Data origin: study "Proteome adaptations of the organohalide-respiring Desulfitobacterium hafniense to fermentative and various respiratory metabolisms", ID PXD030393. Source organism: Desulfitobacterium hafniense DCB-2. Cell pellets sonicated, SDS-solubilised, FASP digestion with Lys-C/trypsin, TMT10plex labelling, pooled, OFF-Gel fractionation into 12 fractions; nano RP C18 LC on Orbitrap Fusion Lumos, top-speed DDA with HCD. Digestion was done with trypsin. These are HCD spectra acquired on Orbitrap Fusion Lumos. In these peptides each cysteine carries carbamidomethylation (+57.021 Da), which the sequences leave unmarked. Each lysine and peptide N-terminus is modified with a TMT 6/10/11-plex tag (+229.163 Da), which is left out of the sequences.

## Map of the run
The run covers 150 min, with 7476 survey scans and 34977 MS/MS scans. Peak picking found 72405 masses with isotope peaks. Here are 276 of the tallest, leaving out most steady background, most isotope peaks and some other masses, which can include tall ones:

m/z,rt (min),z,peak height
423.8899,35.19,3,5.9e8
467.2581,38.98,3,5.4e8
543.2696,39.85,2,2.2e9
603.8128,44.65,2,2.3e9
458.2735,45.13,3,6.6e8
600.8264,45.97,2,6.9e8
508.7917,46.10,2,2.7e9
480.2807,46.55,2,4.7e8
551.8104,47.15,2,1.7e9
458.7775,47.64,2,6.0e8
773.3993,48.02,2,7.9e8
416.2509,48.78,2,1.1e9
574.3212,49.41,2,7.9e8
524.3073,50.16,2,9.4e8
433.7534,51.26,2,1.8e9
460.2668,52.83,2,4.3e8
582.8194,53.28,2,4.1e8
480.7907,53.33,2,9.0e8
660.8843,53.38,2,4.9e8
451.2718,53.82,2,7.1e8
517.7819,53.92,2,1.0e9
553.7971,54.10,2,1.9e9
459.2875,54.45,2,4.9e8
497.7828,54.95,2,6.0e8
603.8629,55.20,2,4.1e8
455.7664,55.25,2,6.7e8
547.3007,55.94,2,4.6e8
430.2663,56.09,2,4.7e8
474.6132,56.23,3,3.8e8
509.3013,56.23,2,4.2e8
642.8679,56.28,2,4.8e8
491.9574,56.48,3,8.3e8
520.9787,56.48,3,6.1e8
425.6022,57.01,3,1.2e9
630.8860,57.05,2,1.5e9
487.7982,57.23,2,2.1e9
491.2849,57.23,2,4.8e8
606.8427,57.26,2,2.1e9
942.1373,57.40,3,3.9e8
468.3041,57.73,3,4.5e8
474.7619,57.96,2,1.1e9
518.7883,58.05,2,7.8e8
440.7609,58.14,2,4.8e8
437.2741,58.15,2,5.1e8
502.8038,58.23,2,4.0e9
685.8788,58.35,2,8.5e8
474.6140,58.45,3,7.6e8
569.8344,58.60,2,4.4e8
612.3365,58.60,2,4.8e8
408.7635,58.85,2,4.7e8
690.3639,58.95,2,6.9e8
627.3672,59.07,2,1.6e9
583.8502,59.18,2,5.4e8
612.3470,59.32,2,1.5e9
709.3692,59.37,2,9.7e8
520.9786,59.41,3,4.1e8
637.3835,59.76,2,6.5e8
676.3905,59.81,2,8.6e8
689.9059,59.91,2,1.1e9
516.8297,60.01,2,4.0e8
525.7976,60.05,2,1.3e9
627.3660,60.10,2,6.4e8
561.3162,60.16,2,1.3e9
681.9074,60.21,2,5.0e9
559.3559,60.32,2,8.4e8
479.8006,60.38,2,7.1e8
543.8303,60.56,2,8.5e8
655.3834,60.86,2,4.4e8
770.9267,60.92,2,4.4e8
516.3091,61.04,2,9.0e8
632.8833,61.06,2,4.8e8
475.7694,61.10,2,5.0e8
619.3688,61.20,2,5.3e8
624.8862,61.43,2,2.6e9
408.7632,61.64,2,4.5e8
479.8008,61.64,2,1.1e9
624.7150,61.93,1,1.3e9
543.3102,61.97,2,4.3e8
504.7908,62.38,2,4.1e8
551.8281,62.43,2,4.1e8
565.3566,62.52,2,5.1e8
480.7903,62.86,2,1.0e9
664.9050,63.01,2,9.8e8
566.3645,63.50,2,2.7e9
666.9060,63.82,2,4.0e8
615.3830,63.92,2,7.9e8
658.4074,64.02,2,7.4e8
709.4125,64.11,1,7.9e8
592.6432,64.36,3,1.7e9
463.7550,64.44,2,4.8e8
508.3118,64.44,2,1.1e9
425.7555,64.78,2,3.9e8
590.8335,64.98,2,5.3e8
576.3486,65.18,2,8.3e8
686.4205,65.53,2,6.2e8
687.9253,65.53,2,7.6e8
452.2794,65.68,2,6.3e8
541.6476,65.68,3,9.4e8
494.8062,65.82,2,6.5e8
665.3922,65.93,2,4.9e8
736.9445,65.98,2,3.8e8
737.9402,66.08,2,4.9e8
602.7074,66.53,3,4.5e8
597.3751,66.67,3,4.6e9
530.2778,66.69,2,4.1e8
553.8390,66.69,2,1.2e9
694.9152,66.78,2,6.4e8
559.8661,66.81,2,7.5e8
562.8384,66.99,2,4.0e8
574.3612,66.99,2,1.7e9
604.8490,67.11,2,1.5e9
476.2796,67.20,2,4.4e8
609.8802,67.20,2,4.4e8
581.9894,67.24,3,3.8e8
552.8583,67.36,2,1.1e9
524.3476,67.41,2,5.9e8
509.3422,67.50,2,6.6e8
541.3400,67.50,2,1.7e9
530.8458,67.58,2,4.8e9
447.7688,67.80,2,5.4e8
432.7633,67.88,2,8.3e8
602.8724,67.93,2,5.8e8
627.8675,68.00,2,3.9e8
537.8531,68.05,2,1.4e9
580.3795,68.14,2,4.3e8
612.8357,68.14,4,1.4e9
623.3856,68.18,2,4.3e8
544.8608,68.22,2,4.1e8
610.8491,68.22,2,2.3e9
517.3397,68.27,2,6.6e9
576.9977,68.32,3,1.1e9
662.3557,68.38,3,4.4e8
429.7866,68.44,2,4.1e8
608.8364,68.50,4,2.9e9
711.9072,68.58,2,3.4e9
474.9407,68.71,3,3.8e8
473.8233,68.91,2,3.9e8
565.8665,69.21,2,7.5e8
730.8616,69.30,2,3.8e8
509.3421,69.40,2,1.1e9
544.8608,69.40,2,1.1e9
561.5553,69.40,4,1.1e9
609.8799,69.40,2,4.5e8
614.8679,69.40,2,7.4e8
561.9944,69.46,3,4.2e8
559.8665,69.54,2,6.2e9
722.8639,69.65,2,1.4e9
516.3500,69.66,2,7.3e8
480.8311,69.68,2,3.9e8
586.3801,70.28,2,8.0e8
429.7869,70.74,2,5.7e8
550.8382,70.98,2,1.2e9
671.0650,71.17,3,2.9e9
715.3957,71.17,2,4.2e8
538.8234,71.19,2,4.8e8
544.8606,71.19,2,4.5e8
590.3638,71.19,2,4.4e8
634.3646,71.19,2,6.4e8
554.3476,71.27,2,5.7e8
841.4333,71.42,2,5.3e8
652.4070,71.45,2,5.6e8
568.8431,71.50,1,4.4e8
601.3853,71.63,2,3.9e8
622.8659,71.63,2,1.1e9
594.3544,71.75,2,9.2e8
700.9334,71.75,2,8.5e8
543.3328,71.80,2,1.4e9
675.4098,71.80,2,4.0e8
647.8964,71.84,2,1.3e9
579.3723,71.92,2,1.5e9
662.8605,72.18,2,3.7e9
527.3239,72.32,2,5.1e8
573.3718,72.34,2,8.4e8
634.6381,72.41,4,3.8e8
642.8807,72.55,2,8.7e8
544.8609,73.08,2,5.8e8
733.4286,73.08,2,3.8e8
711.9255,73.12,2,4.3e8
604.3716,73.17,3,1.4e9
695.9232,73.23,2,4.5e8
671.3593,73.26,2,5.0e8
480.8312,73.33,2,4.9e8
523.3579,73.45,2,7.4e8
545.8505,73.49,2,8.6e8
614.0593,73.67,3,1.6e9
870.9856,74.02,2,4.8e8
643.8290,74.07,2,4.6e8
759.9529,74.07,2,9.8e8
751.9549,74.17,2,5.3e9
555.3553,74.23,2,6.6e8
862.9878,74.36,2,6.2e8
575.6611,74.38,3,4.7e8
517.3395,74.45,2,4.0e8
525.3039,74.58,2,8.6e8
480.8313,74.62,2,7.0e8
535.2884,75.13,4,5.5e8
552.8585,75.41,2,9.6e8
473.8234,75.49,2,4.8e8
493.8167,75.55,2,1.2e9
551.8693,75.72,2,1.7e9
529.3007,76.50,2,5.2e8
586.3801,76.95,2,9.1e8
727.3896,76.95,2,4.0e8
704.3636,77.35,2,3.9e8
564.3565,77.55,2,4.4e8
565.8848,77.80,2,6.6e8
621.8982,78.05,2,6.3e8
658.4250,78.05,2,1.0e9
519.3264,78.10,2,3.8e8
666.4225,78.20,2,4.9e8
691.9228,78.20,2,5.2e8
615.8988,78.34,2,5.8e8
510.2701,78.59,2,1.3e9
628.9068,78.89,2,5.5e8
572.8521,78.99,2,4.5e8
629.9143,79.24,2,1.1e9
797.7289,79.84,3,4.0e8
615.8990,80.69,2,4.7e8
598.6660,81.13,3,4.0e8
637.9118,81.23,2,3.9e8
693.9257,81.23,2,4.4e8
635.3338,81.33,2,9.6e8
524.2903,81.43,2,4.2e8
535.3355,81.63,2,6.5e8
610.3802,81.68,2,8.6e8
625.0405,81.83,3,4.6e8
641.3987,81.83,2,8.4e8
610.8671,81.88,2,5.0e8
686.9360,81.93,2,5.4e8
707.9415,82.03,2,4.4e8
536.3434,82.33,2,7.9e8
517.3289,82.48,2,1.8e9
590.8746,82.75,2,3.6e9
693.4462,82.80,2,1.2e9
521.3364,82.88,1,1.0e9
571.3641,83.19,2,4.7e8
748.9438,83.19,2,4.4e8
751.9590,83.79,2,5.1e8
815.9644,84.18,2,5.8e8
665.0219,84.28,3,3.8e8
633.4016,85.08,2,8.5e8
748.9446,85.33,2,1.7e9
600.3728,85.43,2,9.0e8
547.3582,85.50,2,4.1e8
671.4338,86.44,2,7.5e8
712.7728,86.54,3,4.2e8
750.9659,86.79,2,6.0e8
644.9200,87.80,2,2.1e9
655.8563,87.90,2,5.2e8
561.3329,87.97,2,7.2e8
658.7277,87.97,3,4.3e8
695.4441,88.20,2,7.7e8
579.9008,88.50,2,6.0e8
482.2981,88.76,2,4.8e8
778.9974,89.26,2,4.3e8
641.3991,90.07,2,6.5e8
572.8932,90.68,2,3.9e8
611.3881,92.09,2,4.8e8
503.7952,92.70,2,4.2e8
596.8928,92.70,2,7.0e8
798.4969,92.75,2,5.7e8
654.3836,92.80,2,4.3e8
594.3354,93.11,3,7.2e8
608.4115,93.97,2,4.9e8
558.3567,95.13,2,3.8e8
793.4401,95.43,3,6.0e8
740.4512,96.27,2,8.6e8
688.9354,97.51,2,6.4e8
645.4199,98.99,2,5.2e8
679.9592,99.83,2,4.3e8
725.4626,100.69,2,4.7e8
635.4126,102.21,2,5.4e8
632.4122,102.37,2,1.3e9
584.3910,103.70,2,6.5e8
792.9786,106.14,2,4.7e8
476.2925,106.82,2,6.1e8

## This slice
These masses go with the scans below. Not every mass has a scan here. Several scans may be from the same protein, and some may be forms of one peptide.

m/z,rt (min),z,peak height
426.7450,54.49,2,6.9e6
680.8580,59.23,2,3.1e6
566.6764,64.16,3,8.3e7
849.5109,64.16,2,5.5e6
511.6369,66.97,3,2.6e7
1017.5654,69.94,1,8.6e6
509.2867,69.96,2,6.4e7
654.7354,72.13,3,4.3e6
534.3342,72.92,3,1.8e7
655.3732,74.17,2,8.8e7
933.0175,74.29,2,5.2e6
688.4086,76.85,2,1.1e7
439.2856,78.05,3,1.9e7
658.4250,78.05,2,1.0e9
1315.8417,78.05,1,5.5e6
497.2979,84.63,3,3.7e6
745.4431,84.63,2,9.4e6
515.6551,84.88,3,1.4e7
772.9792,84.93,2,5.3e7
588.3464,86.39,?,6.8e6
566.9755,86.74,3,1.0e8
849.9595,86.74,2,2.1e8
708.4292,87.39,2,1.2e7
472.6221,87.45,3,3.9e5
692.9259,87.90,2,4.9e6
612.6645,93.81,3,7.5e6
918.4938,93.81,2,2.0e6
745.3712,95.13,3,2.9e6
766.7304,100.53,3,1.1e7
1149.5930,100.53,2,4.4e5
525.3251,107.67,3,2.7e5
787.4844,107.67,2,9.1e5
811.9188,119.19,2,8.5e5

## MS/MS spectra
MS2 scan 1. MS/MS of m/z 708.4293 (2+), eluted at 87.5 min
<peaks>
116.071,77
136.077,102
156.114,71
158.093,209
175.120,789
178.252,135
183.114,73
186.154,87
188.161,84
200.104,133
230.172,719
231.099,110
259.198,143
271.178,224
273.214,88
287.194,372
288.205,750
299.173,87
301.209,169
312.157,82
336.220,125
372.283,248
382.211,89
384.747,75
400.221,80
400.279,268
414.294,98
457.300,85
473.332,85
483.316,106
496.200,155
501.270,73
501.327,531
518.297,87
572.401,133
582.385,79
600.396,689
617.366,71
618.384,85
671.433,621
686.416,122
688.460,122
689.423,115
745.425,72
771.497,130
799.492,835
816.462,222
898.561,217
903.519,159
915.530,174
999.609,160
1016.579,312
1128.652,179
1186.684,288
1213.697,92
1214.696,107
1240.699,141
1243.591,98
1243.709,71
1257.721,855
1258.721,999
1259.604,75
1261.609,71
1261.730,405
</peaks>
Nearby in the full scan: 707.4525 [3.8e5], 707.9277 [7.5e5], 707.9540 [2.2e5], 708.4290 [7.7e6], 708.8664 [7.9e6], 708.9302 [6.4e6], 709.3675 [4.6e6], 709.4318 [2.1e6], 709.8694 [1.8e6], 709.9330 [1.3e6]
Proposed peptide: GLTVAQVTQ(+0.98)LR
Confidence: confident
From: Large ribosomal subunit protein uL10 (rplJ, B8G1V2)
Fragment assignments: 158.093 -> y1-17, 175.120 -> y1, 200.104 -> internal-AQ, 230.172 -> cleaved tag, 231.099 -> internal-TQ(+0.98), 259.198 -> a1, 271.178 -> y2-17, 287.194 -> b1, 288.205 -> y2, 299.173 -> internal-VAQ, 372.283 -> a2, 400.221 -> y3-17, 400.279 -> b2, 473.332 -> a3, 483.316 -> b3-18, 501.270 -> y4-17, 501.327 -> b3, 518.297 -> y4, 572.401 -> a4, 582.385 -> b4-18, 600.396 -> b4, 617.366 -> y5, 671.433 -> b5, 745.425 -> y6, 771.497 -> a6, 799.492 -> b6, 816.462 -> y7, 898.561 -> b7, 915.530 -> y8, 999.609 -> b8, 1016.579 -> y9, 1128.652 -> b9

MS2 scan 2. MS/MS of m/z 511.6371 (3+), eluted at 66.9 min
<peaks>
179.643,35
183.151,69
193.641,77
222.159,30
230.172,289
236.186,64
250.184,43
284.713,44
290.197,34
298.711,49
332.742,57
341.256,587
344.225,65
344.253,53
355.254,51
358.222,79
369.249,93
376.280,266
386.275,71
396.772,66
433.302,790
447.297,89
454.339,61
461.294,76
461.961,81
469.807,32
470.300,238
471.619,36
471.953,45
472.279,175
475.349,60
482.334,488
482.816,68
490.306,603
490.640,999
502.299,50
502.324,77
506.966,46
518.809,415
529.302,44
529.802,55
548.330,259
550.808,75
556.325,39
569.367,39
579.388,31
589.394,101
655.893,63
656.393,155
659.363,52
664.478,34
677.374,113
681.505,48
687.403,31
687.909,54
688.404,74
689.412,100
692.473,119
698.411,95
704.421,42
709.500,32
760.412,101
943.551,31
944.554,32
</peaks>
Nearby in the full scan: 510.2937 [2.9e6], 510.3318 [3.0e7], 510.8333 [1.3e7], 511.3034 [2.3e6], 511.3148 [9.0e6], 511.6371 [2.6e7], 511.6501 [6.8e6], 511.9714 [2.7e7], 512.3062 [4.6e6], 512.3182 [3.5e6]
Proposed peptide: RLPIM(+15.99)EN(+0.98)GK
Confidence: confident
From: Putative signal transduction protein with CBS domains (Dhaf_1032, B8FZL8)
Fragment assignments: 193.641 -> b1^2+, 230.172 -> cleaved tag, 250.184 -> b2^2+, 290.197 -> b3-17^2+, 298.711 -> b3^2+, 355.254 -> b4^2+, 376.280 -> y1, 386.275 -> b1, 433.302 -> y2, 482.334 -> b2-17, 490.306 -> p-64^3+, 490.640 -> p-64^3+ isotope, 548.330 -> y3, 550.808 -> b7^2+, 579.388 -> b3-17, 659.363 -> y4-18, 677.374 -> y4, 681.505 -> a4, 692.473 -> b4-17, 709.500 -> b4, 760.412 -> y5-64

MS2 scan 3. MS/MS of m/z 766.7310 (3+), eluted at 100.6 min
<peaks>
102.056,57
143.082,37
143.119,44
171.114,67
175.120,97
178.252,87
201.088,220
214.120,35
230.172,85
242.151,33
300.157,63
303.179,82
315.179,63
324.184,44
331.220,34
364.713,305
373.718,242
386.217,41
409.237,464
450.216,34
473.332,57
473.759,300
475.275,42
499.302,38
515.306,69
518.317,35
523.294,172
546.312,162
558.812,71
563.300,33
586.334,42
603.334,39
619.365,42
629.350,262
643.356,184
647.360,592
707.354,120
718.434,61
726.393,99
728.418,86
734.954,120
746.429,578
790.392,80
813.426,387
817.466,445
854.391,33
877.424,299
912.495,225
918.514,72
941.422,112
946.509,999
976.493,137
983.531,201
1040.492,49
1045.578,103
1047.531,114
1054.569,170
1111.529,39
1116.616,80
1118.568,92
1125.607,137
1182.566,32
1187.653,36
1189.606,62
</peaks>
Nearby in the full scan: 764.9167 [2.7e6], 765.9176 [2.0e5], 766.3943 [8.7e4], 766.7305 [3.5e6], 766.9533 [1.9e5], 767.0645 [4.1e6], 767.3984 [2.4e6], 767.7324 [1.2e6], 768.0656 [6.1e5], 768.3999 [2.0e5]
Proposed peptide: TSGATVAEVAAAVSM(+15.99)GSLM(+15.99)GAR
Confidence: confident
From: Dak phosphatase (Dhaf_3837, B8FS65)
Fragment assignments: 102.056 -> immonium E, 143.082 -> internal-AA, 143.119 -> internal-VA-28, 171.114 -> internal-VA, 175.120 -> y1, 201.088 -> internal-AE, 214.120 -> internal-AAA, 230.172 -> cleaved tag, 242.151 -> internal-VAA, 300.157 -> internal-VAE, 303.179 -> y3, 331.220 -> b1, 386.217 -> y4-64, 450.216 -> y4, 475.275 -> b3, 499.302 -> y5-64, 518.317 -> a4, 546.312 -> b4, 563.300 -> y5, 586.334 -> y6-64, 619.365 -> a5, 629.350 -> b5-18, 643.356 -> y7-64, 647.360 -> b5, 707.354 -> y7, 718.434 -> a6, 728.418 -> b6-18, 746.429 -> b6, 790.392 -> y8-64, 817.466 -> b7, 854.391 -> y8, 877.424 -> y9-64, 918.514 -> a8, 941.422 -> y9, 946.509 -> b8, 976.493 -> y10-64, 1040.492 -> y10, 1045.578 -> b9, 1047.531 -> y11-64, 1111.529 -> y11, 1116.616 -> b10, 1118.568 -> y12-64, 1182.566 -> y12, 1187.653 -> b11, 1189.606 -> y13-64

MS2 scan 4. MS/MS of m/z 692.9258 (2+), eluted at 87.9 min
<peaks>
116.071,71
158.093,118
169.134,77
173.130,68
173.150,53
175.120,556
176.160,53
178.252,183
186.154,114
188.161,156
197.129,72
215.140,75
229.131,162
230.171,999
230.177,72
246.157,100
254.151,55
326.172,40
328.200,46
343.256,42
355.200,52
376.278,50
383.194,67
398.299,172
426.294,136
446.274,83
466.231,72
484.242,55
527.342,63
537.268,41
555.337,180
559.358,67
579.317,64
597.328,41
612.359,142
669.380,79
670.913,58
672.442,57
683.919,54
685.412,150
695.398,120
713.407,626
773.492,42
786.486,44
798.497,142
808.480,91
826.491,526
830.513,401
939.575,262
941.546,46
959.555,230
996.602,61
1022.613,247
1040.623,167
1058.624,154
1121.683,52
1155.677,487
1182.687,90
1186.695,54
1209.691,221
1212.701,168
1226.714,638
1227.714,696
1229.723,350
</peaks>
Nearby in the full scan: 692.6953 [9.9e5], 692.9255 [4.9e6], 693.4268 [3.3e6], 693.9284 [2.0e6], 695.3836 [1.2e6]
Proposed peptide: PVEGTILTVAR
Confidence: confident
From: Dak phosphatase (Dhaf_3837, B8FS65)
Fragment assignments: 158.093 -> y1-17, 175.120 -> y1, 197.129 -> internal-TI-18, 215.140 -> internal-TI, 229.131 -> y2-17, 230.171 -> cleaved tag, 246.157 -> y2, 328.200 -> y3-17, 398.299 -> a2, 426.294 -> b2, 446.274 -> y4, 527.342 -> a3, 555.337 -> b3, 559.358 -> y5, 612.359 -> b4, 672.442 -> y6, 683.919 -> p-18^2+, 685.412 -> a5, 695.398 -> b5-18, 713.407 -> b5, 773.492 -> y7, 798.497 -> a6, 808.480 -> b6-18, 826.491 -> b6, 830.513 -> y8, 939.575 -> b7, 941.546 -> y9-18, 959.555 -> y9, 1022.613 -> b8-18, 1040.623 -> b8, 1058.624 -> y10, 1121.683 -> b9-18

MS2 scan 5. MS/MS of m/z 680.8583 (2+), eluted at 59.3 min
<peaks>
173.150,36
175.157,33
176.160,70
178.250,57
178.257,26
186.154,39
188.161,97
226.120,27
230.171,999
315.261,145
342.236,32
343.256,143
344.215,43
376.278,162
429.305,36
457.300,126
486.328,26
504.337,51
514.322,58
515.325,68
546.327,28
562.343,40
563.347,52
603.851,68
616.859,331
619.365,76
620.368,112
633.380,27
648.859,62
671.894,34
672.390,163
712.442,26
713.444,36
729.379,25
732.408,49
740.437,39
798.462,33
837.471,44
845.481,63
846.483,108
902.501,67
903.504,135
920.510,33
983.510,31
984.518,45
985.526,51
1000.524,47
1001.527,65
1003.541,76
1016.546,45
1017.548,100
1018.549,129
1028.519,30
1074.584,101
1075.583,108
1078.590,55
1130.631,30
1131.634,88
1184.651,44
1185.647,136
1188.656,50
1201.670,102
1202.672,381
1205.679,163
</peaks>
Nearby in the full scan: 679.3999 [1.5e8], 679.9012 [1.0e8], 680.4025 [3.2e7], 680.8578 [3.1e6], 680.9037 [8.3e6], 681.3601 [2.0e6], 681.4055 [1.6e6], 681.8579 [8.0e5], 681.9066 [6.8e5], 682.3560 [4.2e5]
Proposed peptide: M(+15.99)M(+15.99)GFEQK
Confidence: fairly confident
From: Transcriptional regulator, GntR family (Dhaf_2547, B8FV65)
Fragment assignments: 230.171 -> cleaved tag, 376.278 -> y1, 486.328 -> y2-18, 504.337 -> y2, 633.380 -> y3, 648.859 -> p-64^2+, 837.471 -> y5, 920.510 -> y6-64

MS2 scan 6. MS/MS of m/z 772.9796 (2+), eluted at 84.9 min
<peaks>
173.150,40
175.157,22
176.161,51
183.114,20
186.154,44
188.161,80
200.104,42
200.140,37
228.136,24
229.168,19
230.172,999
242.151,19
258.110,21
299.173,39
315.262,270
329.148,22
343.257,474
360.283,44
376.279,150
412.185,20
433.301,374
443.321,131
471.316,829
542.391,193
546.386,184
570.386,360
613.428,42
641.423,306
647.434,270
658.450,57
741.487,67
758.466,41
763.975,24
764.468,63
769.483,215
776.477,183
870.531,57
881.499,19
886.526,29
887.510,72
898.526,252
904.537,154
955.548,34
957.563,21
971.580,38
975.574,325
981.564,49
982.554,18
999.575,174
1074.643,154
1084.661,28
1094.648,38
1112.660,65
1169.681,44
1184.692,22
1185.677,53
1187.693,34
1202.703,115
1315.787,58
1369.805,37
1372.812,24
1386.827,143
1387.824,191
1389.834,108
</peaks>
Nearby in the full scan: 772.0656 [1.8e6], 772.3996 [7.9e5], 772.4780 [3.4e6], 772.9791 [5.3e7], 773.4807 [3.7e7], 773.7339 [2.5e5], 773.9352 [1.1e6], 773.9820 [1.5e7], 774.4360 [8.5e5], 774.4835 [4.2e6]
Proposed peptide: LQVAQETLGK
Confidence: confident
From: Dak phosphatase (Dhaf_3837, B8FS65)
Fragment assignments: 200.104 -> internal-AQ, 200.140 -> internal-QV-28, 228.136 -> internal-QV, 230.172 -> cleaved tag, 258.110 -> internal-QE, 299.173 -> internal-QVA, 315.262 -> a1, 329.148 -> internal-AQE, 343.257 -> b1, 376.279 -> y1, 433.301 -> y2, 443.321 -> a2, 471.316 -> b2, 542.391 -> a3, 546.386 -> y3, 570.386 -> b3, 613.428 -> a4, 641.423 -> b4, 647.434 -> y4, 741.487 -> a5, 758.466 -> y5-18, 763.975 -> p-18^2+, 764.468 -> p-17^2+, 769.483 -> b5, 776.477 -> y5, 870.531 -> a6, 881.499 -> b6-17, 886.526 -> y6-18, 887.510 -> y6-17, 898.526 -> b6, 904.537 -> y6, 957.563 -> y7-18, 971.580 -> a7, 975.574 -> y7, 981.564 -> b7-18, 982.554 -> b7-17, 999.575 -> b7, 1074.643 -> y8, 1084.661 -> a8, 1094.648 -> b8-18, 1112.660 -> b8, 1169.681 -> b9, 1184.692 -> y9-18, 1185.677 -> y9-17, 1202.703 -> y9

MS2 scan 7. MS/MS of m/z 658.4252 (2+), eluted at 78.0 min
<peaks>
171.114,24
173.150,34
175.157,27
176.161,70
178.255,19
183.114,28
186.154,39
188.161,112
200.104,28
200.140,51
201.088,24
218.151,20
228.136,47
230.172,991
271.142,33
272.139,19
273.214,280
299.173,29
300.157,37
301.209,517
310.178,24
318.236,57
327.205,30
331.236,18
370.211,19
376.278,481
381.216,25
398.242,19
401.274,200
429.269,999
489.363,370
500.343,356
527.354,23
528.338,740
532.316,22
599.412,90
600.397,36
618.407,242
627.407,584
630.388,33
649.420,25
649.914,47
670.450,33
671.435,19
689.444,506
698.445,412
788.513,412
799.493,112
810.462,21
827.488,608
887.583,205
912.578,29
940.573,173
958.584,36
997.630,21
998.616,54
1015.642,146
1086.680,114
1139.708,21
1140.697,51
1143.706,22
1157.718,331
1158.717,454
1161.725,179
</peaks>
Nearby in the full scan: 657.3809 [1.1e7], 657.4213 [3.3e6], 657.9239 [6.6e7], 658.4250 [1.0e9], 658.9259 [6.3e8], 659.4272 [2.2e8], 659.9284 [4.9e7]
Proposed peptide: AQVVAEIK
Confidence: confident
From: Large ribosomal subunit protein uL10 (rplJ, B8G1V2)
Fragment assignments: 171.114 -> internal-VA, 200.140 -> internal-QV-28, 201.088 -> internal-AE, 228.136 -> internal-QV, 230.172 -> cleaved tag, 273.214 -> a1, 300.157 -> internal-VAE, 301.209 -> b1, 327.205 -> internal-QVV, 376.278 -> y1, 398.242 -> internal-QVVA, 401.274 -> a2, 429.269 -> b2, 489.363 -> y2, 500.343 -> a3, 528.338 -> b3, 599.412 -> a4, 600.397 -> y3-18, 618.407 -> y3, 627.407 -> b4, 649.420 -> p-18^2+, 649.914 -> p-17^2+, 670.450 -> a5, 671.435 -> y4-18, 689.444 -> y4, 698.445 -> b5, 788.513 -> y5, 799.493 -> a6, 810.462 -> b6-17, 827.488 -> b6, 887.583 -> y6, 912.578 -> a7, 940.573 -> b7, 997.630 -> y7-18, 998.616 -> y7-17, 1015.642 -> y7

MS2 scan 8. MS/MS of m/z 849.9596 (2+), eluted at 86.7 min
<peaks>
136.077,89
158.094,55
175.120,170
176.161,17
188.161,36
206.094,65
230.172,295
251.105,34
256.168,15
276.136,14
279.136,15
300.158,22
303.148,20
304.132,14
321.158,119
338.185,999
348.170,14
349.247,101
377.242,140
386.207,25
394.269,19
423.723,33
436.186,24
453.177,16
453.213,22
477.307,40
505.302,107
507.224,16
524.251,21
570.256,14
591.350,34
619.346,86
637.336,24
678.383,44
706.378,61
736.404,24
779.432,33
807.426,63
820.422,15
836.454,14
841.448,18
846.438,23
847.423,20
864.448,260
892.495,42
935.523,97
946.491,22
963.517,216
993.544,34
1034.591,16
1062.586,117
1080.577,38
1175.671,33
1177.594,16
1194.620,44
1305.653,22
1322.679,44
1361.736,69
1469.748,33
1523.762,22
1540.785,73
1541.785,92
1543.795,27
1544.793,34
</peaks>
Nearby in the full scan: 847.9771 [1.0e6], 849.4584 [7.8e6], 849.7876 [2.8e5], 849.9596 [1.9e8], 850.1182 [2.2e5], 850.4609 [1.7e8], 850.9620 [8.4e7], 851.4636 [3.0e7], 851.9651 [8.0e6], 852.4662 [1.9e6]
Proposed peptide: FQNSTGVVLADYR
Confidence: confident
From: Large ribosomal subunit protein uL10 (rplJ, B8G1V2)
Fragment assignments: 136.077 -> immonium Y, 158.094 -> y1-17, 175.120 -> y1, 230.172 -> cleaved tag, 256.168 -> internal-GVV, 300.158 -> internal-LAD, 321.158 -> y2-17, 338.185 -> y2, 349.247 -> a1, 377.242 -> b1, 436.186 -> y3-17, 453.213 -> y3, 477.307 -> a2, 505.302 -> b2, 507.224 -> y4-17, 524.251 -> y4, 591.350 -> a3, 619.346 -> b3, 637.336 -> y5, 678.383 -> a4, 706.378 -> b4, 736.404 -> y6, 779.432 -> a5, 807.426 -> b5, 836.454 -> a6, 841.448 -> p-17^2+, 846.438 -> b6-18, 847.423 -> b6-17, 864.448 -> b6, 892.495 -> y8, 935.523 -> a7, 946.491 -> b7-17, 963.517 -> b7, 993.544 -> y9, 1034.591 -> a8, 1062.586 -> b8, 1080.577 -> y10, 1175.671 -> b9, 1177.594 -> y11-17, 1194.620 -> y11, 1305.653 -> y12-17, 1322.679 -> y12, 1361.736 -> b11

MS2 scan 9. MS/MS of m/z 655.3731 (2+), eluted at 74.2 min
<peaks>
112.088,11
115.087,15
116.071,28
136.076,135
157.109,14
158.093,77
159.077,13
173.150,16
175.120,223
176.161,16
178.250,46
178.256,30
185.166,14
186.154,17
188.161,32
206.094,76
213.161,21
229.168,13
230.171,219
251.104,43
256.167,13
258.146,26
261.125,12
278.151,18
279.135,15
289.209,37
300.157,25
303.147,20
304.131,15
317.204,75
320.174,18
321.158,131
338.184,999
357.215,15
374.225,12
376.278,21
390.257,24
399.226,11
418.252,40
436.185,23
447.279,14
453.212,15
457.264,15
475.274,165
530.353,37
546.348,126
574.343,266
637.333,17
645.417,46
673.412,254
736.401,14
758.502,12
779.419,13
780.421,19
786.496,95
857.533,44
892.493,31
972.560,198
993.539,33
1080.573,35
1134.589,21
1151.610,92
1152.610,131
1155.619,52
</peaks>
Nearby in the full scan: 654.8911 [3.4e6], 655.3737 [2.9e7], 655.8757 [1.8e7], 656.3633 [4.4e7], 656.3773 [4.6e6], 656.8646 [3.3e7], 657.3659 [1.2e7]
Against scan 8, the neutral mass is about 389.17 Da lighter. Recurring here: that scan's y1, y2, y3, y5, y6, y8 and y9. Shifted by that mass: that scan's b4 to 317.204 (b1 here), b5 to 418.252 (b2 here), b6 to 475.274 (b3 here), b7 to 574.343 (b4 here), b8 to 673.412 (b5 here).
Proposed peptide: STGVVLADYR
Confidence: confident
From: Large ribosomal subunit protein uL10 (rplJ, B8G1V2)
Fragment assignments: 112.088 -> immonium R-17, 136.076 -> immonium Y, 157.109 -> y1-18, 158.093 -> y1-17, 159.077 -> internal-TG, 175.120 -> y1, 185.166 -> internal-VL-28, 213.161 -> internal-VL, 230.171 -> cleaved tag, 256.167 -> internal-GVV, 258.146 -> internal-TGV, 289.209 -> a1, 300.157 -> internal-LAD, 317.204 -> b1, 320.174 -> y2-18, 321.158 -> y2-17, 338.184 -> y2, 357.215 -> internal-TGVV, 390.257 -> a2, 399.226 -> internal-VLAD, 418.252 -> b2, 436.185 -> y3-17, 447.279 -> a3, 453.212 -> y3, 457.264 -> b3-18, 475.274 -> b3, 546.348 -> a4, 574.343 -> b4, 637.333 -> y5, 645.417 -> a5, 673.412 -> b5, 736.401 -> y6, 758.502 -> a6, 786.496 -> b6, 857.533 -> b7, 892.493 -> y8, 972.560 -> b8, 993.539 -> y9

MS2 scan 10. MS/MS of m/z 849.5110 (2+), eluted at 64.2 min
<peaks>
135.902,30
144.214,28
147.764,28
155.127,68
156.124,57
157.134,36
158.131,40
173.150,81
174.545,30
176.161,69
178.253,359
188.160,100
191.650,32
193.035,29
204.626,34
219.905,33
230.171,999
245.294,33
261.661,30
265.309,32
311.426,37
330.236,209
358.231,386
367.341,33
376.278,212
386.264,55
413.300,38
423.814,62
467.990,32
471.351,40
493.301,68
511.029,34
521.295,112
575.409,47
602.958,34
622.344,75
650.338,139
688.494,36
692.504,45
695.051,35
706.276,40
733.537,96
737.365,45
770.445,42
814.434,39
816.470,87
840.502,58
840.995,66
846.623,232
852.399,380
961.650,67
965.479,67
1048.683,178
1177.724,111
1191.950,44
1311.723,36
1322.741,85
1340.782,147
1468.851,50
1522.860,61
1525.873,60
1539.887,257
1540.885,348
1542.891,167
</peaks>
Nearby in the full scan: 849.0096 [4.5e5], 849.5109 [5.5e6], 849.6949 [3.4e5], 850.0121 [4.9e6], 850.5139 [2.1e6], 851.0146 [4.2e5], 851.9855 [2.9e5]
Proposed peptide: QYESDLKK
Confidence: confident
From: Putative signal transduction protein with CBS domains (Dhaf_1032, B8FZL8)
Fragment assignments: 230.171 -> cleaved tag, 330.236 -> a1, 358.231 -> b1, 376.278 -> y1, 471.351 -> internal-LK, 493.301 -> a2, 521.295 -> b2, 622.344 -> a3, 650.338 -> b3, 733.537 -> y2, 737.365 -> b4, 840.502 -> p-18^2+, 840.995 -> p-17^2+, 846.623 -> y3, 852.399 -> b5, 961.650 -> y4, 965.479 -> b6, 1048.683 -> y5, 1177.724 -> y6, 1322.741 -> b7, 1340.782 -> y7

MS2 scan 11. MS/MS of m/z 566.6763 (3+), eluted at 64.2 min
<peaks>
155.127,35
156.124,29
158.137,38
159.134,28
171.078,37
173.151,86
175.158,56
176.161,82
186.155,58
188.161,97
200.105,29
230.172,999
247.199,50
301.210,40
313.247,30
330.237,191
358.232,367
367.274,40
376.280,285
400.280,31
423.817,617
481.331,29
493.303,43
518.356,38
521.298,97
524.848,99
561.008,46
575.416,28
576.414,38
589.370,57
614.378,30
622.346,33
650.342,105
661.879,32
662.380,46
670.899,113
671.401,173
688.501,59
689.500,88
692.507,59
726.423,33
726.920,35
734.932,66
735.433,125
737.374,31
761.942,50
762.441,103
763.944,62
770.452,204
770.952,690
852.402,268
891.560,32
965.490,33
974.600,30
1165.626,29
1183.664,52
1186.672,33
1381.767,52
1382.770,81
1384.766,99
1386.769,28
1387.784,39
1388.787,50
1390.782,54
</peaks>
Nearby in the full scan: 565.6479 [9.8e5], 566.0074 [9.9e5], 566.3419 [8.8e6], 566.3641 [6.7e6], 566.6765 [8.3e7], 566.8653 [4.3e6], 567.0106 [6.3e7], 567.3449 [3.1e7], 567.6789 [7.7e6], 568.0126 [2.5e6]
Same neutral mass as scan 10, in a different charge state and at about the same time. Recurring here: scan 10's b1, b2, b3, b4, b5, b6 and y1.
Proposed peptide: QYESDLKK
Confidence: confident
From: Putative signal transduction protein with CBS domains (Dhaf_1032, B8FZL8)
Fragment assignments: 230.172 -> cleaved tag, 330.237 -> a1, 358.232 -> b1, 367.274 -> y2^2+, 376.280 -> y1, 423.817 -> y3^2+, 481.331 -> y4^2+, 493.303 -> a2, 521.298 -> b2, 524.848 -> y5^2+, 561.008 -> p-17^3+, 589.370 -> y6^2+, 622.346 -> a3, 650.342 -> b3, 661.879 -> b7^2+, 662.380 -> b7^2+ isotope, 670.899 -> y7^2+, 671.401 -> y7^2+ isotope, 737.374 -> b4, 852.402 -> b5, 965.490 -> b6

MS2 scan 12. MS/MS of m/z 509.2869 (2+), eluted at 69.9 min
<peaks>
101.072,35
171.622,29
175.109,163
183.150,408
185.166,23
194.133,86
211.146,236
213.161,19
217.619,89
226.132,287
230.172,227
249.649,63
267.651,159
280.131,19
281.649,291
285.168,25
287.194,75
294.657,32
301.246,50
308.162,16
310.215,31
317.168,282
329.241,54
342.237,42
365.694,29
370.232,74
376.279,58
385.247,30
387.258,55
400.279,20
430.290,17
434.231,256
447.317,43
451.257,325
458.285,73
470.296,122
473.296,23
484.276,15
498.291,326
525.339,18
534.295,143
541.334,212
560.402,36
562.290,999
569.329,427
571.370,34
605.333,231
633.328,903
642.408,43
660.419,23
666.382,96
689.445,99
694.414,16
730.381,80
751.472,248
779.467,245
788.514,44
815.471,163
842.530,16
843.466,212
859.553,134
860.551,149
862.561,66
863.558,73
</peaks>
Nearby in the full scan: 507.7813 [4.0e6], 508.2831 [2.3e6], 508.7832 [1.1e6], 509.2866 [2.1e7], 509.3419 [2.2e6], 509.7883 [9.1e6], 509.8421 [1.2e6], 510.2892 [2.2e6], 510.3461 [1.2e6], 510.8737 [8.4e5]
Proposed peptide: GM(+15.99)QAPLVG
Confidence: confident
From: Large ribosomal subunit protein uL10 (rplJ, B8G1V2)
Fragment assignments: 101.072 -> immonium Q, 175.109 -> y2, 230.172 -> cleaved tag, 287.194 -> b1, 310.215 -> internal-PLV, 370.232 -> b2-64, 385.247 -> y4, 434.231 -> b2, 498.291 -> b3-64, 534.295 -> a3, 562.290 -> b3, 569.329 -> b4-64, 605.333 -> a4, 633.328 -> b4, 666.382 -> b5-64, 730.381 -> b5, 779.467 -> b6-64, 815.471 -> a6, 843.466 -> b6

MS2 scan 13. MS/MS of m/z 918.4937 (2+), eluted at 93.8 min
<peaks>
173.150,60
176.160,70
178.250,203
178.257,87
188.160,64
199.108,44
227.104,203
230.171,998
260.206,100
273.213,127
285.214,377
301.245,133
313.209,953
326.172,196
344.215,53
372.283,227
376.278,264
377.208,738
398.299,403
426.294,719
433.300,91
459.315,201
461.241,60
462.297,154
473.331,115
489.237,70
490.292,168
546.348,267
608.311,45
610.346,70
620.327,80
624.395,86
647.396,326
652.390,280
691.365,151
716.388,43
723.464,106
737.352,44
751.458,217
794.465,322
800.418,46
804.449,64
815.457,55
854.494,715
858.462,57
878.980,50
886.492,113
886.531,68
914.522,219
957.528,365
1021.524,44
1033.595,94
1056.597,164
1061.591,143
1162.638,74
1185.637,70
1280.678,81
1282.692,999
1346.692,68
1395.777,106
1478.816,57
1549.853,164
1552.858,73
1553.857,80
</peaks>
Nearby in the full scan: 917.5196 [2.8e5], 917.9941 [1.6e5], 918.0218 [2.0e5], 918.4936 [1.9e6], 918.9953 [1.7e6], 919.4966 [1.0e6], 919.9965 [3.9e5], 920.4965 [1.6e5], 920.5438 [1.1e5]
Proposed peptide: M(+15.99)IPEVYFTSM(+15.99)K
Confidence: fairly confident
From: 4Fe-4S ferredoxin iron-sulfur binding domain protein (Dhaf_4103, B8FTM0)
Fragment assignments: 230.171 -> cleaved tag, 376.278 -> y1, 377.208 -> b1, 426.294 -> b2-64, 459.315 -> y2-64, 462.297 -> a2, 490.292 -> b2, 546.348 -> y3-64, 610.346 -> y3, 647.396 -> y4-64, 652.390 -> b4-64, 716.388 -> b4, 751.458 -> b5-64, 794.465 -> y5-64, 815.457 -> b5, 858.462 -> y5, 886.492 -> p-64^2+, 914.522 -> b6-64, 957.528 -> y6-64, 1021.524 -> y6, 1056.597 -> y7-64, 1061.591 -> b7-64, 1162.638 -> b8-64, 1185.637 -> y8-64, 1282.692 -> y9-64, 1346.692 -> y9, 1395.777 -> y10-64

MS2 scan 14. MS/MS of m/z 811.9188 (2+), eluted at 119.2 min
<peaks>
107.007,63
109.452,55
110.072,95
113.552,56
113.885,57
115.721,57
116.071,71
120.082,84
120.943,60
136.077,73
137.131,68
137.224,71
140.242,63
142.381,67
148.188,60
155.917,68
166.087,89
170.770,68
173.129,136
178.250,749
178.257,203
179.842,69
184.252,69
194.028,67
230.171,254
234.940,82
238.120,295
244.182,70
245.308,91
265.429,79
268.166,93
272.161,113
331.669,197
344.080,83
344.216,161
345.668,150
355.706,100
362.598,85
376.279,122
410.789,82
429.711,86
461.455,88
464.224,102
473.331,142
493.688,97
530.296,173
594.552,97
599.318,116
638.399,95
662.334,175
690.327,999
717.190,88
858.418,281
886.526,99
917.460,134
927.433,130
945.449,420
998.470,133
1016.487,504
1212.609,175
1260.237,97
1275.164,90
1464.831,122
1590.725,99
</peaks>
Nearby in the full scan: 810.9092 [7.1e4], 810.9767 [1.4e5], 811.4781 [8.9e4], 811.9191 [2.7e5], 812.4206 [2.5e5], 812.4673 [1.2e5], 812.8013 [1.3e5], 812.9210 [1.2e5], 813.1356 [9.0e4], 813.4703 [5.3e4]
Proposed peptide: NWCPASAITVAGF
Confidence: confident
From: 4Fe-4S ferredoxin iron-sulfur binding domain protein (Dhaf_4103, B8FTM0)
Fragment assignments: 120.082 -> immonium F, 166.087 -> y1, 230.171 -> cleaved tag, 272.161 -> internal-SAI, 344.216 -> b1, 530.296 -> b2, 662.334 -> a3, 690.327 -> b3, 858.418 -> b5, 917.460 -> a6, 927.433 -> b6-18, 945.449 -> b6, 998.470 -> b7-18, 1016.487 -> b7, 1212.609 -> b9-18

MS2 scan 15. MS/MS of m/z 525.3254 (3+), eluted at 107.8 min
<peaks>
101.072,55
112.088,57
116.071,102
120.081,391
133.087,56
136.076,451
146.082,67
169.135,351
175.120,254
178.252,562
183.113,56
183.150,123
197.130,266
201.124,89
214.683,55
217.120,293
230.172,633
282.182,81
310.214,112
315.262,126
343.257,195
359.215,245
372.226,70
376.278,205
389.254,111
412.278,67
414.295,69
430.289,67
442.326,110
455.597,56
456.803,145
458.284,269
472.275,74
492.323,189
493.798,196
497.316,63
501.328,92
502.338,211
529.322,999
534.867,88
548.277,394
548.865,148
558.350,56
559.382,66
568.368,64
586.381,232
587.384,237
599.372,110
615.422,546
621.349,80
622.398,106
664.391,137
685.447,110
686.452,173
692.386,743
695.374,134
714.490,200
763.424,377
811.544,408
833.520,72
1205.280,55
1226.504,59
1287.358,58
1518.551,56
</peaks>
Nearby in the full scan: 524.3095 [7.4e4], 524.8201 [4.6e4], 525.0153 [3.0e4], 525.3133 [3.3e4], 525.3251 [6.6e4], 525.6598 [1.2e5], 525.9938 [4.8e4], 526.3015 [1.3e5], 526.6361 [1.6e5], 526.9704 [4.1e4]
Proposed peptide: EVAYAPVILTLR
Confidence: confident
From: Uncharacterized protein (Dhaf_3409, B8FPJ5)
Fragment assignments: 112.088 -> immonium R-17, 136.076 -> immonium Y, 169.135 -> internal-PV-28, 175.120 -> y1, 197.130 -> internal-PV, 230.172 -> cleaved tag, 310.214 -> internal-PVI, 359.215 -> b1, 372.226 -> y3-17, 389.254 -> y3, 430.289 -> a2, 458.284 -> b2, 501.328 -> a3, 502.338 -> y4, 529.322 -> b3, 599.372 -> y11-18^2+, 615.422 -> y5, 664.391 -> a4, 692.386 -> b4, 714.490 -> y6, 763.424 -> b5, 811.544 -> y7

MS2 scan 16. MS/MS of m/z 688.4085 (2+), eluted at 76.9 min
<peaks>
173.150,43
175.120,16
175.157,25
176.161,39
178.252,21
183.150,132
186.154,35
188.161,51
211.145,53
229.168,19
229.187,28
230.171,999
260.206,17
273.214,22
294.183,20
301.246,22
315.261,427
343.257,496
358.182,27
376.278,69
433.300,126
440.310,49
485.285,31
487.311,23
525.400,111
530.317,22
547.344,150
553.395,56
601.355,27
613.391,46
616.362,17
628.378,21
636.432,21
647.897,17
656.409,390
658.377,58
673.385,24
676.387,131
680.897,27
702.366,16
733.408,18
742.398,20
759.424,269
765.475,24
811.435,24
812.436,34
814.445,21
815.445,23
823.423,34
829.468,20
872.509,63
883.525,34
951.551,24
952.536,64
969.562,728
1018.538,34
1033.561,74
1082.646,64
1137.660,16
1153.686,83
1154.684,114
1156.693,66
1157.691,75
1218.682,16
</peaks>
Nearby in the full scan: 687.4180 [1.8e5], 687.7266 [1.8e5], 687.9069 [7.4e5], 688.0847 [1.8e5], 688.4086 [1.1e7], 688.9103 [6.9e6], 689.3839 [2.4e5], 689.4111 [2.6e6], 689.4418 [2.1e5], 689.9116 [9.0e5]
Proposed peptide: LPIM(+15.99)ENGK
Confidence: confident
From: Putative signal transduction protein with CBS domains (Dhaf_1032, B8FZL8)
Fragment assignments: 230.171 -> cleaved tag, 315.261 -> a1, 343.257 -> b1, 358.182 -> internal-PIM(+15.99), 376.278 -> y1, 433.300 -> y2, 440.310 -> b2, 525.400 -> a3, 530.317 -> y3-17, 547.344 -> y3, 553.395 -> b3, 636.432 -> b4-64, 656.409 -> p-64^2+, 658.377 -> y4-18, 676.387 -> y4, 759.424 -> y5-64, 765.475 -> b5-64, 823.423 -> y5, 829.468 -> b5, 872.509 -> y6-64, 969.562 -> y7-64, 1033.561 -> y7

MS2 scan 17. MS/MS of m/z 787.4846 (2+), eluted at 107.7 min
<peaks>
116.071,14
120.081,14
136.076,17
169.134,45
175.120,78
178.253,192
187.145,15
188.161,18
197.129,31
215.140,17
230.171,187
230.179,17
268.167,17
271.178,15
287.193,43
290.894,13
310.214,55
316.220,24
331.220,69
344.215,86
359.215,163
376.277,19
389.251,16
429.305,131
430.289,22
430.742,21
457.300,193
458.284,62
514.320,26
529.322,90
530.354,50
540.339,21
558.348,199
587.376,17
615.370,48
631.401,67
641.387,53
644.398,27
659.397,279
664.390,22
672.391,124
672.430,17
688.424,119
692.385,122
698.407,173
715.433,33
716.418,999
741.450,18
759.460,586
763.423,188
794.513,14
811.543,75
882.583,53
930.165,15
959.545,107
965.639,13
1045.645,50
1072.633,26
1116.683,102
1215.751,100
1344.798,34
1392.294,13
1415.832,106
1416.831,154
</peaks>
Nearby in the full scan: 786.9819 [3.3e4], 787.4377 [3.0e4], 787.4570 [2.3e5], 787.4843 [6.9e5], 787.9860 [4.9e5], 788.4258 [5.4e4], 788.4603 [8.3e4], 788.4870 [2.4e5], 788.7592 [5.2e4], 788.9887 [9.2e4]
Same neutral mass as scan 15, at another charge and at about the same time. Shared peaks include that scan's b1, b2, b3, b4, b5, y1, y3 and y7.
Proposed peptide: EVAYAPVILTLR
Confidence: confident
From: Uncharacterized protein (Dhaf_3409, B8FPJ5)
Fragment assignments: 136.076 -> immonium Y, 175.120 -> y1, 230.171 -> cleaved tag, 268.167 -> internal-APV, 271.178 -> y2-17, 310.214 -> internal-PVI, 331.220 -> a1, 359.215 -> b1, 389.251 -> y3, 430.289 -> a2, 458.284 -> b2, 514.320 -> y9-18^2+, 529.322 -> b3, 664.390 -> a4, 692.385 -> b4, 763.423 -> b5, 794.513 -> y7-17, 811.543 -> y7, 882.583 -> y8, 959.545 -> b7, 1045.645 -> y9, 1072.633 -> b8, 1116.683 -> y10, 1215.751 -> y11

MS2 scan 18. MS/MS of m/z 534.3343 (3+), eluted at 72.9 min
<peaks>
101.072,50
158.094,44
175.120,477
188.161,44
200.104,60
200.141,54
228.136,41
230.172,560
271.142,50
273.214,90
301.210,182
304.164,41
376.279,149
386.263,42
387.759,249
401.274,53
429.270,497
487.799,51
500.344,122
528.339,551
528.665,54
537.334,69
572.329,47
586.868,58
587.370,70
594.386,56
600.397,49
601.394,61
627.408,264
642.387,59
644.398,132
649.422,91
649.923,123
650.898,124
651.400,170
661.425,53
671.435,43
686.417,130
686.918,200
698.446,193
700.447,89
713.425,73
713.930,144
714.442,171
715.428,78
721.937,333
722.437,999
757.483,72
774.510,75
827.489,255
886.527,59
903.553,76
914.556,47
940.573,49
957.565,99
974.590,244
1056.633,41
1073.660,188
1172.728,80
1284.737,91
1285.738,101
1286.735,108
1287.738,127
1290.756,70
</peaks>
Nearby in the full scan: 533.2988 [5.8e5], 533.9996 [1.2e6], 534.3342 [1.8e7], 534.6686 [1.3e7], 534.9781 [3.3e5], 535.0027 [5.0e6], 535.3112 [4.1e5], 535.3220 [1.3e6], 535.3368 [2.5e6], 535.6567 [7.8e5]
Against scan 7, the neutral mass is about 285.15 Da heavier. Recurring here: scan 7's b1, b2, b3, b4, b5, b6 and b7. Moved by the same mass: scan 7's y1 to 661.425 (y3 here), y2 to 774.510 (y4 here), y3 to 903.553 (y5 here), y4 to 974.590 (y6 here), y5 to 1073.660 (y7 here).
Proposed peptide: AQVVAEIKER
Confidence: confident
From: Large ribosomal subunit protein uL10 (rplJ, B8G1V2)
Fragment assignments: 101.072 -> immonium Q, 158.094 -> y1-17, 175.120 -> y1, 200.141 -> internal-QV-28, 228.136 -> internal-QV, 230.172 -> cleaved tag, 273.214 -> a1, 301.210 -> b1, 304.164 -> y2, 387.759 -> y4^2+, 401.274 -> a2, 429.270 -> b2, 487.799 -> y6^2+, 500.344 -> a3, 528.339 -> b3, 528.665 -> p-17^3+, 537.334 -> y7^2+, 586.868 -> y8^2+, 587.370 -> y8^2+ isotope, 600.397 -> internal-EIK, 627.408 -> b4, 642.387 -> y9-17^2+, 644.398 -> y3-17, 649.422 -> b8^2+, 649.923 -> b8^2+ isotope, 650.898 -> y9^2+, 651.400 -> y9^2+ isotope, 661.425 -> y3, 671.435 -> internal-AEIK, 698.446 -> b5, 757.483 -> y4-17, 774.510 -> y4, 827.489 -> b6, 886.527 -> y5-17, 903.553 -> y5, 940.573 -> b7, 957.565 -> y6-17, 974.590 -> y6, 1056.633 -> y7-17, 1073.660 -> y7, 1172.728 -> y8

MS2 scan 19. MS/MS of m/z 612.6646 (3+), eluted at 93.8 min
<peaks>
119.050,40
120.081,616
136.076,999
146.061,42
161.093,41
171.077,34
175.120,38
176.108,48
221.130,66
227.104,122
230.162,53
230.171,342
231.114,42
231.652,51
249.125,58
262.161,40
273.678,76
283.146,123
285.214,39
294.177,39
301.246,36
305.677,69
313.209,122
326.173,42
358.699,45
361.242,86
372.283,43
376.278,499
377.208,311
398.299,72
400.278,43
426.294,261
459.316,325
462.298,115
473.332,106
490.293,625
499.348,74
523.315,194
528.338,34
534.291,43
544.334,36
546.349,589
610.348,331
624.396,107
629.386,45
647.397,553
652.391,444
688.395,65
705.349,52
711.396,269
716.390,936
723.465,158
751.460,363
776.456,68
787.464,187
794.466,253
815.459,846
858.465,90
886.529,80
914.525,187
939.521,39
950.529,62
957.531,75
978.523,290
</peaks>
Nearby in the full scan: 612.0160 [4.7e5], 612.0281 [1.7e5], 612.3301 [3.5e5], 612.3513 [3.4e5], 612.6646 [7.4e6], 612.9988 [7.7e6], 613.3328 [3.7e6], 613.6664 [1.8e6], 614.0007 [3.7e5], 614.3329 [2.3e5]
Same neutral mass as scan 13, in a different charge state and at about the same time. The peaks in common include that scan's b1, b2, b4, b5, y1, y3 and y5.
Proposed peptide: M(+15.99)IPEVYFTSM(+15.99)K
Confidence: confident
From: 4Fe-4S ferredoxin iron-sulfur binding domain protein (Dhaf_4103, B8FTM0)
Fragment assignments: 120.081 -> immonium F, 136.076 -> immonium Y, 221.130 -> internal-FT-28, 227.104 -> internal-PE, 230.162 -> y2-64^2+, 230.171 -> cleaved tag, 231.114 -> internal-FT-18, 249.125 -> internal-FT, 262.161 -> y2^2+, 273.678 -> y3-64^2+, 305.677 -> y3^2+, 326.173 -> internal-PEV, 376.278 -> y1, 377.208 -> b1, 426.294 -> b2-64, 459.316 -> y2-64, 462.298 -> a2, 490.293 -> b2, 523.315 -> y2, 546.349 -> y3-64, 610.348 -> y3, 647.397 -> y4-64, 652.391 -> b4-64, 688.395 -> a4, 711.396 -> y4, 716.390 -> b4, 751.460 -> b5-64, 787.464 -> a5, 794.466 -> y5-64, 815.459 -> b5, 858.465 -> y5, 914.525 -> b6-64, 950.529 -> a6, 957.531 -> y6-64, 978.523 -> b6

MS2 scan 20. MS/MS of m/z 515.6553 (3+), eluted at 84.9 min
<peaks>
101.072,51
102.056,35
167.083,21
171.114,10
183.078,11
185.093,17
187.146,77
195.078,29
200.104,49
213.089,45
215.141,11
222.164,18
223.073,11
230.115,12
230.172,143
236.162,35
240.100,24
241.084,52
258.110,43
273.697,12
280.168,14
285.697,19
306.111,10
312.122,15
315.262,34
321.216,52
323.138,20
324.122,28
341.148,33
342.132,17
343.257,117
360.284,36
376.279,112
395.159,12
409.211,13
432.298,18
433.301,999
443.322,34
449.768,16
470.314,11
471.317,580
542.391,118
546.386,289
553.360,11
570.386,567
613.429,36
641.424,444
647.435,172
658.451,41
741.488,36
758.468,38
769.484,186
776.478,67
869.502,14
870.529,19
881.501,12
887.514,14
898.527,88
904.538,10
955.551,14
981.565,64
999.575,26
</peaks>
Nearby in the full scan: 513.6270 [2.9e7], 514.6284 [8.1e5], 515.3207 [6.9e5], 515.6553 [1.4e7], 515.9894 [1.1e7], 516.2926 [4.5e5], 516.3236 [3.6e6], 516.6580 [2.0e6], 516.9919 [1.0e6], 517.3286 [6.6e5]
The same neutral mass as scan 6, in a different charge state and at about the same time. Recurring here: scan 6's b6, b7, y1, y2, y3, y4, y5 and y6.
Proposed peptide: LQVAQETLGK
Confidence: confident
From: Dak phosphatase (Dhaf_3837, B8FS65)
Fragment assignments: 101.072 -> immonium Q, 102.056 -> immonium E, 171.114 -> internal-VA, 187.146 -> internal-TL-28, 200.104 -> internal-AQ, 215.141 -> internal-TL, 230.115 -> internal-QE-28, 230.172 -> cleaved tag, 240.100 -> internal-QE-18, 258.110 -> internal-QE, 273.697 -> y3^2+, 315.262 -> a1, 343.257 -> b1, 376.279 -> y1, 433.301 -> y2, 443.322 -> a2, 471.317 -> b2, 542.391 -> a3, 546.386 -> y3, 553.360 -> b3-17, 570.386 -> b3, 613.429 -> a4, 641.424 -> b4, 647.435 -> y4, 741.488 -> a5, 758.468 -> y5-18, 769.484 -> b5, 776.478 -> y5, 870.529 -> a6, 881.501 -> b6-17, 887.514 -> y6-17, 898.527 -> b6, 904.538 -> y6, 981.565 -> b7-18, 999.575 -> b7

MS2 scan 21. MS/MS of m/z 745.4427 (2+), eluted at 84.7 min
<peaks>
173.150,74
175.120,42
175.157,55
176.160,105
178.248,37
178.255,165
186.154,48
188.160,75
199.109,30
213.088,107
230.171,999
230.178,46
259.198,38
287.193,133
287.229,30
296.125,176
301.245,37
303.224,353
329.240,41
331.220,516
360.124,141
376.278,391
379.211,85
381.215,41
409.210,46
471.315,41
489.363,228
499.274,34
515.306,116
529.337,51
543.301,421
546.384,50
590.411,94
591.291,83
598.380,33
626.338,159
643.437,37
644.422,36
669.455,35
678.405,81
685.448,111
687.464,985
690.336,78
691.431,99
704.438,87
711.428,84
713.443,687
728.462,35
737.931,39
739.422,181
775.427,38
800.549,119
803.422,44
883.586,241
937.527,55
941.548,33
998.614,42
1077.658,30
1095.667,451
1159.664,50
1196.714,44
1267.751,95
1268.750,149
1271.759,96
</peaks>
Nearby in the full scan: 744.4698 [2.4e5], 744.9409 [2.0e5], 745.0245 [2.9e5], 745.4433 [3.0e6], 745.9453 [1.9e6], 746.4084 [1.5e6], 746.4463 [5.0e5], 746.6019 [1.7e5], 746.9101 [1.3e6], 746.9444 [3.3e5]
Proposed peptide: TPDM(+15.99)LPTLK
Confidence: confident
From: Dak phosphatase (Dhaf_3837, B8FS65)
Fragment assignments: 230.171 -> cleaved tag, 303.224 -> a1, 331.220 -> b1, 360.124 -> internal-PDM(+15.99), 376.278 -> y1, 489.363 -> y2, 515.306 -> a3, 543.301 -> b3, 590.411 -> y3, 626.338 -> b4-64, 669.455 -> y4-18, 687.464 -> y4, 690.336 -> b4, 713.443 -> p-64^2+, 739.422 -> b5-64, 775.427 -> a5, 800.549 -> y5, 803.422 -> b5, 883.586 -> y6-64, 937.527 -> b7-64, 998.614 -> y7-64, 1095.667 -> y8-64, 1159.664 -> y8

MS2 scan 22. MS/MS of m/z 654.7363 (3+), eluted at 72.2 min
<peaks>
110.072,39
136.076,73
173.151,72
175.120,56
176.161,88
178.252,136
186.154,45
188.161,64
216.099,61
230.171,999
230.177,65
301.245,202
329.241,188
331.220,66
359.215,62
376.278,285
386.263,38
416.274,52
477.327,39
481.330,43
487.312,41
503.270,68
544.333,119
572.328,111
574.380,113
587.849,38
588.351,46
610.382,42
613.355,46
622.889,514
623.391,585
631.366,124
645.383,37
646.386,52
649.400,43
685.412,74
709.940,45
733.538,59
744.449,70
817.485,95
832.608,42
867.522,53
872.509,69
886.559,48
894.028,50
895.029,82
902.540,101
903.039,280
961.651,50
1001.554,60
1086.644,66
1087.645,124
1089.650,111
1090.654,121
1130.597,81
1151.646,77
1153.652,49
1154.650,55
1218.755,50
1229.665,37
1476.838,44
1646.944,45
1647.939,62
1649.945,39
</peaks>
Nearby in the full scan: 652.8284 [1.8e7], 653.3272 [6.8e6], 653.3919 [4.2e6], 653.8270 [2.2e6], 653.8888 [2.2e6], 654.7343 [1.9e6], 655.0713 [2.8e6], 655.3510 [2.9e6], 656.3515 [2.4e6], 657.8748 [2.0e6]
Proposed peptide: VSQSIQEEVKK
Confidence: confident
From: Uncharacterized protein (Dhaf_3409, B8FPJ5)
Fragment assignments: 230.171 -> cleaved tag, 301.245 -> a1, 329.241 -> b1, 376.278 -> y1, 416.274 -> b2, 481.330 -> y4^2+, 544.333 -> b3, 613.355 -> b4-18, 631.366 -> b4, 709.940 -> y8^2+, 733.538 -> y2, 744.449 -> b5, 817.485 -> y10^2+, 832.608 -> y3, 872.509 -> b6, 961.651 -> y4, 1001.554 -> b7, 1130.597 -> b8, 1218.755 -> y6, 1229.665 -> b9

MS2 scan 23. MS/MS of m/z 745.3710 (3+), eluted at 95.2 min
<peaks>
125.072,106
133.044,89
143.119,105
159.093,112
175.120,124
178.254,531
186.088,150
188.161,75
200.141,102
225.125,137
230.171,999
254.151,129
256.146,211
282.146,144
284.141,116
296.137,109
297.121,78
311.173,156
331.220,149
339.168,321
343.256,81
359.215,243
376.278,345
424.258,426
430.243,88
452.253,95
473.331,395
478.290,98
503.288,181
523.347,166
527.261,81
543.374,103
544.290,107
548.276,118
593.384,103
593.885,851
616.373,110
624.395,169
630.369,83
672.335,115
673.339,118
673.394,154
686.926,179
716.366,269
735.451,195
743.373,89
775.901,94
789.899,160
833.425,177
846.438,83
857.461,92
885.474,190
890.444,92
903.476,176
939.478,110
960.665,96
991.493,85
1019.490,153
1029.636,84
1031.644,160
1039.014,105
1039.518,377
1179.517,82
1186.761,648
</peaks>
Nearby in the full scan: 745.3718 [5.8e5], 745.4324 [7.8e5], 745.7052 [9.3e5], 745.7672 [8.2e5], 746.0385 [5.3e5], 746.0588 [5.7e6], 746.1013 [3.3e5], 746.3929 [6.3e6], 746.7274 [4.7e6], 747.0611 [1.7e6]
Proposed peptide: LCIGCGECAVTCTFK
Confidence: confident
From: 4Fe-4S ferredoxin iron-sulfur binding domain protein (Dhaf_4103, B8FTM0)
Fragment assignments: 133.044 -> immonium C(cam), 230.171 -> cleaved tag, 343.256 -> b1, 376.278 -> y1, 503.288 -> b2, 523.347 -> y2, 616.373 -> b3, 624.395 -> y3, 673.394 -> b4, 833.425 -> b5, 885.474 -> y5, 890.444 -> b6, 991.493 -> a7, 1019.490 -> b7, 1179.517 -> b8

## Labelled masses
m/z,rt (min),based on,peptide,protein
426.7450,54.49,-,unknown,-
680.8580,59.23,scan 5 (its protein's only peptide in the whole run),M(+15.99)M(+15.99)GFEQK,"Transcriptional regulator, GntR family (B8FV65) (rests on one peptide)"
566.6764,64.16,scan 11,QYESDLKK,Putative signal transduction protein with CBS domains (B8FZL8)
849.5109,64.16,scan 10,QYESDLKK,Putative signal transduction protein with CBS domains (B8FZL8)
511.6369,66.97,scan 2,RLPIM(+15.99)EN(+0.98)GK,Putative signal transduction protein with CBS domains (B8FZL8)
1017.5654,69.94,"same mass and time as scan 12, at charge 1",GM(+15.99)QAPLVG,rplJ
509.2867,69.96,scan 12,GM(+15.99)QAPLVG,rplJ
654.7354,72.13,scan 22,VSQSIQEEVKK,Uncharacterized protein (B8FPJ5)
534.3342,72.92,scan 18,AQVVAEIKER,rplJ
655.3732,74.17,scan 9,STGVVLADYR,rplJ
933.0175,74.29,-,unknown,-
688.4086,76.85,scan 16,LPIM(+15.99)ENGK,Putative signal transduction protein with CBS domains (B8FZL8)
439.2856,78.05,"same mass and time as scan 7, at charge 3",AQVVAEIK,rplJ
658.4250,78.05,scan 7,AQVVAEIK,rplJ
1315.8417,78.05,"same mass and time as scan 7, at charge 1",AQVVAEIK,rplJ
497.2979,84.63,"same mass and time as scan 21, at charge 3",TPDM(+15.99)LPTLK,Dak phosphatase (B8FS65)
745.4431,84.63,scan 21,TPDM(+15.99)LPTLK,Dak phosphatase (B8FS65)
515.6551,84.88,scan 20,LQVAQETLGK,Dak phosphatase (B8FS65)
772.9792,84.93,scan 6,LQVAQETLGK,Dak phosphatase (B8FS65)
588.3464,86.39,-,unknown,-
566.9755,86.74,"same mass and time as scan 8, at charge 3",FQNSTGVVLADYR,rplJ
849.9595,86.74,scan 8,FQNSTGVVLADYR,rplJ
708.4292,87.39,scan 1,GLTVAQVTQ(+0.98)LR,rplJ
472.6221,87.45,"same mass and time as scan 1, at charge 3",GLTVAQVTQ(+0.98)LR,rplJ
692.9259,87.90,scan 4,PVEGTILTVAR,Dak phosphatase (B8FS65)
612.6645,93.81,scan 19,M(+15.99)IPEVYFTSM(+15.99)K,4Fe-4S ferredoxin iron-sulfur binding domain protein (B8FTM0)
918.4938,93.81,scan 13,M(+15.99)IPEVYFTSM(+15.99)K,4Fe-4S ferredoxin iron-sulfur binding domain protein (B8FTM0)
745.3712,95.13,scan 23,LCIGCGECAVTCTFK,4Fe-4S ferredoxin iron-sulfur binding domain protein (B8FTM0)
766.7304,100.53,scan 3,TSGATVAEVAAAVSM(+15.99)GSLM(+15.99)GAR,Dak phosphatase (B8FS65)
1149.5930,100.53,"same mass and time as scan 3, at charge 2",TSGATVAEVAAAVSM(+15.99)GSLM(+15.99)GAR,Dak phosphatase (B8FS65)
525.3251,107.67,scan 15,EVAYAPVILTLR,Uncharacterized protein (B8FPJ5)
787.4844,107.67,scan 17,EVAYAPVILTLR,Uncharacterized protein (B8FPJ5)
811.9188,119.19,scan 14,NWCPASAITVAGF,4Fe-4S ferredoxin iron-sulfur binding domain protein (B8FTM0)

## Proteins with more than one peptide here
- Scans 1, 7, 8, 9, 12 and 18: 6 peptides of Large ribosomal subunit protein uL10 (rplJ, B8G1V2). These scans cover residues 8-41 and 140-147 of its 174 residues.
- Scans 2, 10, 11 and 16: 3 peptides of Putative signal transduction protein with CBS domains (Dhaf_1032, B8FZL8). These scans cover residues 80-87 and 124-132 of its 149 residues.
- Scans 3, 4, 6, 20 and 21: 4 peptides of Dak phosphatase (Dhaf_3837, B8FS65). These scans cover residues 63-84, 131-141, 175-183 and 496-505 of its 560 residues.
- Scans 13, 14, 19 and 23: 3 peptides of 4Fe-4S ferredoxin iron-sulfur binding domain protein (Dhaf_4103, B8FTM0). These scans cover residues 1-11, 203-215 and 222-236 of its 367 residues.
- Scans 15, 17 and 22: 2 peptides of Uncharacterized protein (Dhaf_3409, B8FPJ5). These scans cover residues 85-96 and 137-147 of its 153 residues.